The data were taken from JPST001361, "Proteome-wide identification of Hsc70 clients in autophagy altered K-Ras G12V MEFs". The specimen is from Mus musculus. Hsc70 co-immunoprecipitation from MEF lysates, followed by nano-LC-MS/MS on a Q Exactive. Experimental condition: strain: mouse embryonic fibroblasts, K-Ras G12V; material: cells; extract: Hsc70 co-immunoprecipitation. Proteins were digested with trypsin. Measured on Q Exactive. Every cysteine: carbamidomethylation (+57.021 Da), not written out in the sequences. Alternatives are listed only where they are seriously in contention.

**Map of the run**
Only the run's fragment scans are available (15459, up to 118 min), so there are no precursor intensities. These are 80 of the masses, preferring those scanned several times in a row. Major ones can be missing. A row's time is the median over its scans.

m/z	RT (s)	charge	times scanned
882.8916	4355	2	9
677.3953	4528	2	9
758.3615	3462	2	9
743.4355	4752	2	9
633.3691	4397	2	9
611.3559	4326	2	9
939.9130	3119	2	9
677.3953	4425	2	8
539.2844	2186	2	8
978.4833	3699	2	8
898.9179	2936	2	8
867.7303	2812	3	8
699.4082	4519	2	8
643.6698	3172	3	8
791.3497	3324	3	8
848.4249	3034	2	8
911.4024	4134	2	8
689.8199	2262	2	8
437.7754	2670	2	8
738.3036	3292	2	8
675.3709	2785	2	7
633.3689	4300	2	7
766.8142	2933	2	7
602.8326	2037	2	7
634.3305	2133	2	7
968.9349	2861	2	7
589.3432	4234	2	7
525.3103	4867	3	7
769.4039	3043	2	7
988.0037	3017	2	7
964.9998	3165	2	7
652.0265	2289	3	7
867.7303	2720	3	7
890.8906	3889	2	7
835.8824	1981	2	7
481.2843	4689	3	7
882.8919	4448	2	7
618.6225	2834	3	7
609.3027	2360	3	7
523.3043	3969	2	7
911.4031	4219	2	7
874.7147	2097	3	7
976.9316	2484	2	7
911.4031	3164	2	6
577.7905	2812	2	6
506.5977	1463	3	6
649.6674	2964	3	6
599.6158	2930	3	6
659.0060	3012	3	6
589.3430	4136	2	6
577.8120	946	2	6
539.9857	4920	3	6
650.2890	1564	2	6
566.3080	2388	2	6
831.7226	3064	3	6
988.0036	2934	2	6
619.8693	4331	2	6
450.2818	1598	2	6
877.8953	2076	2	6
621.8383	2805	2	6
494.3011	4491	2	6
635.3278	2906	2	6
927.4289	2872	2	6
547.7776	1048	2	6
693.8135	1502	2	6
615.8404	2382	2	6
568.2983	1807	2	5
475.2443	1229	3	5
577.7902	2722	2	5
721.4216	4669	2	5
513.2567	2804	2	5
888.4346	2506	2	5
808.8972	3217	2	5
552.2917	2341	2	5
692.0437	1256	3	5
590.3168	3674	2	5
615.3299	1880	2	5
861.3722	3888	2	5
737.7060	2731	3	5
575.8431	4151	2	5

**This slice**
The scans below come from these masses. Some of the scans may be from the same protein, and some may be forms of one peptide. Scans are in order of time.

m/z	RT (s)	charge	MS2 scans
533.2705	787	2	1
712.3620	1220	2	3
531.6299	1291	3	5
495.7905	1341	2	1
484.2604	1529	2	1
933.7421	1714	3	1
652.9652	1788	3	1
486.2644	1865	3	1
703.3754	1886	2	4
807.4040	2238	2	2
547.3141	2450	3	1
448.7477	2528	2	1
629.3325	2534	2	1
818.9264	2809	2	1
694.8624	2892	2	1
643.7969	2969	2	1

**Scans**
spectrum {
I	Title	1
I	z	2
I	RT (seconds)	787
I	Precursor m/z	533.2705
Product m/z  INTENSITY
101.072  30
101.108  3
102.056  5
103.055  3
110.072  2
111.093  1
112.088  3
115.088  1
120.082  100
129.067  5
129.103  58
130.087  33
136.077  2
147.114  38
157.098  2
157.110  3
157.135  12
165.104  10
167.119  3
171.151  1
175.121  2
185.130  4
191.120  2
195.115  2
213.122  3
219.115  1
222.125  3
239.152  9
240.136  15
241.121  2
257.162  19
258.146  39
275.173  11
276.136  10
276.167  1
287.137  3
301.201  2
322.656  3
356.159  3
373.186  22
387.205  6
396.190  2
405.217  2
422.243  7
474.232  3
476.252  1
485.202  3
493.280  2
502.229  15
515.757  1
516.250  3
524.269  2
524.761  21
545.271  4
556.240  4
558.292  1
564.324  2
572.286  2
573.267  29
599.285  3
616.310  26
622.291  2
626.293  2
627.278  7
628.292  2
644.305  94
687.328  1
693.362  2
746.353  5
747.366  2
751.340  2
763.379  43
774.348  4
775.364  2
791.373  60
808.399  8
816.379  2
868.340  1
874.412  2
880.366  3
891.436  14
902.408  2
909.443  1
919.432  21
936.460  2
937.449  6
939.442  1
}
Ranking:
1. RTDEAAFQK (high)
From: Protein S100-A4 (S100a4, P07091)
Ion assignments:
Q immonium 101.072
K immonium 101.108
E immonium 102.056
R-NH3 immonium 112.088
F immonium 120.082
y1-H2O 129.103
y1-NH3 130.087
y1 147.114
int AF-CO 191.120
int AF 219.115
y2-H2O 257.162
y2-NH3 258.146
y2 275.173
int FQ 276.136
b5²⁺ 287.137
b6²⁺ 322.656
b3-NH3 356.159
b3 373.186
b7²⁺ 396.190
y3-NH3 405.217
y3 422.243
a4 474.232
y4-NH3 476.252
b4-NH3 485.202
y4 493.280
b4 502.229
precursor-H2O²⁺ 524.269
precursor-NH3²⁺ 524.761
a5 545.271
b5-NH3 556.240
b5 573.267
a6 616.310
b6-H2O 626.293
b6-NH3 627.278
b6 644.305
y6 693.362
a7 763.379
b7-NH3 774.348
b7 791.373
a8 891.436
b8-NH3 902.408
y8 909.443
b8 919.432

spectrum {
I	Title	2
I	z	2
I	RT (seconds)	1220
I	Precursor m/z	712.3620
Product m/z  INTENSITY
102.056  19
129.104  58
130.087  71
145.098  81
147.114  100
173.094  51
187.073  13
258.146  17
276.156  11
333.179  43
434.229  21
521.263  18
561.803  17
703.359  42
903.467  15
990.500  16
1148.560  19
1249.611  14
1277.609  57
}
Ranking:
1. TAENFRALSTGEK (high)
From: Peptidyl-prolyl cis-trans isomerase A (Ppia, P17742)
Ion assignments:
E immonium 102.056
y1-H2O 129.104
y1-NH3 130.087
a2 145.098
y1 147.114
b2 173.094
int GE 187.073
y2-H2O 258.146
y2 276.156
y3 333.179
y4 434.229
y5 521.263
y10²⁺ 561.803
precursor-H2O²⁺ 703.359
b8 903.467
b9 990.500
b11 1148.560
b12 1277.609

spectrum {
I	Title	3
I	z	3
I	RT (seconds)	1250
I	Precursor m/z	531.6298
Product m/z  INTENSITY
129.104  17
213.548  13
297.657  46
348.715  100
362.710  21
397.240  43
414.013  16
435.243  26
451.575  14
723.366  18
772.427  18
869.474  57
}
Ranking:
1. DRKNPLPPSVGVADK (low)
From: SERPINE1 mRNA-binding protein 1 (Serbp1, Q9CY58), if the peptide is right
Ion assignments:
y1-H2O 129.104
b5-NH3²⁺ 297.657
b6²⁺ 362.710
y9²⁺ 435.243
y8 772.427
y9 869.474

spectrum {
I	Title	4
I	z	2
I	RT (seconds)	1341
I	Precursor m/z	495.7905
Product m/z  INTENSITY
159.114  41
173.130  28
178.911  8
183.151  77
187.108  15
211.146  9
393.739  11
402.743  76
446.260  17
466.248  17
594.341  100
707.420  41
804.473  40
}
Ranking:
1. VSPLSFGRK (high)
From: Caveolae-associated protein 2 (Cavin2, Q63918)
Ion assignments:
a2 159.114
int PL-CO 183.151
b2 187.108
int PL 211.146
y7-H2O²⁺ 393.739
y7²⁺ 402.743
y8²⁺ 446.260
y5 594.341
y6 707.420
y7 804.473

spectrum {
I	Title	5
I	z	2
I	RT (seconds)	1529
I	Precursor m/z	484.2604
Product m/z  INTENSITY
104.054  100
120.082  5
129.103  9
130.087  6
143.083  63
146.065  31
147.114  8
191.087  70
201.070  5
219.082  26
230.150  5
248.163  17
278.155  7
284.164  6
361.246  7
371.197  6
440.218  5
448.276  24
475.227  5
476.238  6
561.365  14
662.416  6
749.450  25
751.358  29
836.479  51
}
Ranking:
1. MSSTLSLTK (high)
Ion assignments:
M immonium 104.054
y1-H2O 129.103
y1-NH3 130.087
y1 147.114
a2 191.087
b2-H2O 201.070
b2 219.082
y2-H2O 230.150
y2 248.163
y3 361.246
y4 448.276
y5 561.365
y6 662.416
y7 749.450
y8 836.479

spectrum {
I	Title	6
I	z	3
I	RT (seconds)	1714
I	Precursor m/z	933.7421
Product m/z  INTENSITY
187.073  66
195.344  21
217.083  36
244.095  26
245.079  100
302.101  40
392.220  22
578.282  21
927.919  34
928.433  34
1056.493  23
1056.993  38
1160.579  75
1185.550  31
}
Ranking:
1. DEGEGAEASVGAGDHQEPGVETVGESASK (fairly high)
From: A-kinase anchor protein 12 (Akap12, Q9WTQ5)
Ion assignments:
int EG 187.073
a2 217.083
int GEG 244.095
b2 245.079
b3 302.101
y4 392.220
y6 578.282
y19²⁺ 927.919
y22²⁺ 1056.493
y22²⁺+i 1056.993
y12 1160.579

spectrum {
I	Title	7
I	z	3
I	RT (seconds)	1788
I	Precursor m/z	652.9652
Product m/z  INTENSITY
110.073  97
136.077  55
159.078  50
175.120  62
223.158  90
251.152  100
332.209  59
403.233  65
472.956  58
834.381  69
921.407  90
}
Ranking:
1. SATLSSTESTASGMQDEVR (fairly high)
From: A-kinase anchor protein 12 (Akap12, Q9WTQ5)
Ion assignments:
b2 159.078
y1 175.120
y3 403.233
y7 834.381
y8 921.407

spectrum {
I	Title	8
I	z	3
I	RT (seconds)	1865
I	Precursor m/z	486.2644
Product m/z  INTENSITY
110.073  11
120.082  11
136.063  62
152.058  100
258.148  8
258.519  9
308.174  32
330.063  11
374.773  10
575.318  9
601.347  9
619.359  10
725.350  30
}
Ranking:
1. GIHPTIISESFQK (fairly high)
From: T-complex protein 1 subunit delta (Cct4, P80315)
Ion assignments:
H immonium 110.073
F immonium 120.082
y2-NH3 258.148
b3 308.174
y10²⁺ 575.318
b6-H2O 601.347
b6 619.359
y6 725.350

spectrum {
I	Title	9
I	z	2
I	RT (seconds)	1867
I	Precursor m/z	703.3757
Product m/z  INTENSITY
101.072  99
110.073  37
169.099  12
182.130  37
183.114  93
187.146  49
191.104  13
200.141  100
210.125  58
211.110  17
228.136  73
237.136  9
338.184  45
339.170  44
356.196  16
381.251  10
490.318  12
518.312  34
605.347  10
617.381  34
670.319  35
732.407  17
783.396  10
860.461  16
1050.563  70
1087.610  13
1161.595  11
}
Ranking:
1. QVQPAVLHVDQTA (high)
From: Caveolae-associated protein 2 (Cavin2, Q63918)
Ion assignments:
a1 101.072
H immonium 110.073
int PA 169.099
y2 191.104
a2 200.141
b2-H2O 210.125
b2-NH3 211.110
b2 228.136
int HV 237.136
b3-H2O 338.184
b3-NH3 339.170
b3 356.196
int PAVL 381.251
int PAVLH 518.312
b6-H2O 605.347
int PAVLHV 617.381
y6 670.319
y10 1050.563
y11-NH3 1161.595

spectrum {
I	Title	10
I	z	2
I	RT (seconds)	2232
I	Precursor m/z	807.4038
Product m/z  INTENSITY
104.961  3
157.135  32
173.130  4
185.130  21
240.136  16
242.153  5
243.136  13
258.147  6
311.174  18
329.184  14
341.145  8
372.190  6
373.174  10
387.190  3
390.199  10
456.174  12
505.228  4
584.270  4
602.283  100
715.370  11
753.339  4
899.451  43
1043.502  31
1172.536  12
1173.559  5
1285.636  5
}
Ranking:
1. ALGSLEGSPSLPDQDK (high)
From: A-kinase anchor protein 12 (Akap12, Q9WTQ5)
Ion assignments:
a2 157.135
b2 185.130
int LGS-H2O 240.136
b3 242.153
int LE 243.136
int LGS 258.147
b4-H2O 311.174
b4 329.184
y3-H2O 372.190
y3-NH3 373.174
int GSLE 387.190
y3 390.199
int PDQD 456.174
y4 505.228
y5-H2O 584.270
y5 602.283
b8 715.370
b10 899.451
y10 1043.502
y11 1172.536
y12 1285.636

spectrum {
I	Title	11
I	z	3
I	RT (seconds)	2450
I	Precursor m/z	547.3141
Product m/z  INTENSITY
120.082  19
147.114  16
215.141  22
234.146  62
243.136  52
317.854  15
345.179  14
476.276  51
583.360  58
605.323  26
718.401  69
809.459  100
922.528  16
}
Ranking:
1. ILRAEPEILELESK (high)
From: A-kinase anchor protein 12 (Akap12, Q9WTQ5)
Ion assignments:
y1 147.114
int EI-CO 215.141
y2 234.146
int EI 243.136
y3-H2O 345.179
y4 476.276
b5 583.360
y5 605.323
y6 718.401
b7 809.459

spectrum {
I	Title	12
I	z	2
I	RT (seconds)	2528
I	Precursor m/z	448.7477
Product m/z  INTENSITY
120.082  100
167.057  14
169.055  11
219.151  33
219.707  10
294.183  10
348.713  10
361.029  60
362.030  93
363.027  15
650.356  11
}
Ranking:
1. FVADGIFK (low)
From: Small ribosomal subunit protein uS3 (Rps3, P62908), if the peptide is right
Ion assignments:
F immonium 120.082
a2 219.151
y2 294.183
y6 650.356

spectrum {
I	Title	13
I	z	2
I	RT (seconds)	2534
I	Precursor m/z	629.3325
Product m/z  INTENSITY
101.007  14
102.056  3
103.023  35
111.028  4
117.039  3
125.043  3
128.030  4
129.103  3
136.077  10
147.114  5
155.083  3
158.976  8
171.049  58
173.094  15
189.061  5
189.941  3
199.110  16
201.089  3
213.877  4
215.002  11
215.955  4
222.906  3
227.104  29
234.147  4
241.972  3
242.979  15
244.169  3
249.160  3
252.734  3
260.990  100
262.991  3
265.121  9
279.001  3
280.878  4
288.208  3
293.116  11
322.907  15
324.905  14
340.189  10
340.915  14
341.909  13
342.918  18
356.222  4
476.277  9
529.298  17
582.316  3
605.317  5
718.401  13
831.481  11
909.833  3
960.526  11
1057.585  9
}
Compared with scan 11, this peptide measures about 382.27 Da lighter. The peaks in common include that scan's y1, y2, y4, y5 and y6. Moved by the same mass: that scan's b5 to 201.089 (b2 here).
Ranking:
1. AEPEILELESK (high)
From: A-kinase anchor protein 12 (Akap12, Q9WTQ5)
Ion assignments:
E immonium 102.056
y1-H2O 129.103
y1 147.114
a2 173.094
b2 201.089
y2 234.147
y4 476.277
y9²⁺ 529.298
y5 605.317
y6 718.401
y7 831.481
y8 960.526
y9 1057.585

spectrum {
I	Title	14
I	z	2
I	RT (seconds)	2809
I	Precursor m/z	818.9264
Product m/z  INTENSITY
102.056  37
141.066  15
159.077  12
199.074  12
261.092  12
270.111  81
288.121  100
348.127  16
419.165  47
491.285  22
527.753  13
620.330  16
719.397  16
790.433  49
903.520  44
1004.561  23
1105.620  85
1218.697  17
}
Ranking:
1. ASEMITTLAVESASVK (high)
From: A-kinase anchor protein 12 (Akap12, Q9WTQ5)
Ion assignments:
E immonium 102.056
b2-H2O 141.066
b2 159.077
int EM 261.092
b3-H2O 270.111
b3 288.121
int SEM 348.127
b4 419.165
y5 491.285
y6 620.330
y7 719.397
y8 790.433
y9 903.520
y10 1004.561
y11 1105.620
y12 1218.697

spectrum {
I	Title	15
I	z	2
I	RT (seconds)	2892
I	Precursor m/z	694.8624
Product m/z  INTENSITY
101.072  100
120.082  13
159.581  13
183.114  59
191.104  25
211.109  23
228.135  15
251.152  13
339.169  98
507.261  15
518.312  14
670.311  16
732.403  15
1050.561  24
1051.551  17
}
Compared with scan 9, this peptide measures about 17.03 Da lighter. Recurring here: that scan's y2, y6 and y10. Moved by the same mass: scan 9's b2 to 211.109, b3 to 339.169.
Ranking:
1. (-17.03)-QVQPAVLHVDQTA (fairly high)
From: Caveolae-associated protein 2 (Cavin2, Q63918)
Ion assignments:
Q immonium 101.072
a2 183.114
y2 191.104
b2 211.109
int VQ 228.135
int LH 251.152
b3 339.169
b5 507.261
int PAVLH 518.312
y6 670.311
y10 1050.561

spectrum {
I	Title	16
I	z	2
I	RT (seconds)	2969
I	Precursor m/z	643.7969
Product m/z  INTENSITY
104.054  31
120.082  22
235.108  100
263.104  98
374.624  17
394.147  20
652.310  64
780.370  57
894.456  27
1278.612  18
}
Ranking:
1. DFMIQGGDFTR (fairly high)
From: Peptidyl-prolyl cis-trans isomerase B (Ppib, P24369)
Ion assignments:
M immonium 104.054
F immonium 120.082
a2 235.108
b2 263.104
b3 394.147
y6 652.310
y7 780.370

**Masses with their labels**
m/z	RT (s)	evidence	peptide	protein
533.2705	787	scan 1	RTDEAAFQK	S100a4
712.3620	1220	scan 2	TAENFRALSTGEK	Ppia
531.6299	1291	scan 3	DRKNPLPPSVGVADK (uncertain)	Serbp1, if the peptide is right
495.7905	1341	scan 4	VSPLSFGRK	Cavin2
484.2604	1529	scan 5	MSSTLSLTK	-
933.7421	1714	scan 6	DEGEGAEASVGAGDHQEPGVETVGESASK	Akap12
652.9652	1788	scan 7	SATLSSTESTASGMQDEVR	Akap12
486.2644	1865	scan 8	GIHPTIISESFQK	Cct4
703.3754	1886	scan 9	QVQPAVLHVDQTA	Cavin2
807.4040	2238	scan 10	ALGSLEGSPSLPDQDK	Akap12
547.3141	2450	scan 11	ILRAEPEILELESK	Akap12
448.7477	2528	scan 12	FVADGIFK (uncertain)	Rps3, if the peptide is right
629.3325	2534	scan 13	AEPEILELESK	Akap12
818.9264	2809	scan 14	ASEMITTLAVESASVK	Akap12
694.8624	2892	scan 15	(-17.03)-QVQPAVLHVDQTA	Cavin2
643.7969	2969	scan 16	DFMIQGGDFTR	Ppib

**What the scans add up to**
- Scans 4, 9 and 15: 2 peptides of Caveolae-associated protein 2 (Cavin2, Q63918). These scans cover residues 292-300 and 406-418 of its 418 residues.
- Scans 6, 7, 10, 11, 13 and 14: 6 peptides of A-kinase anchor protein 12 (Akap12, Q9WTQ5). These scans cover residues 186-214, 626-644, 1348-1363, 1492-1505 and 1589-1604 of its 1684 residues.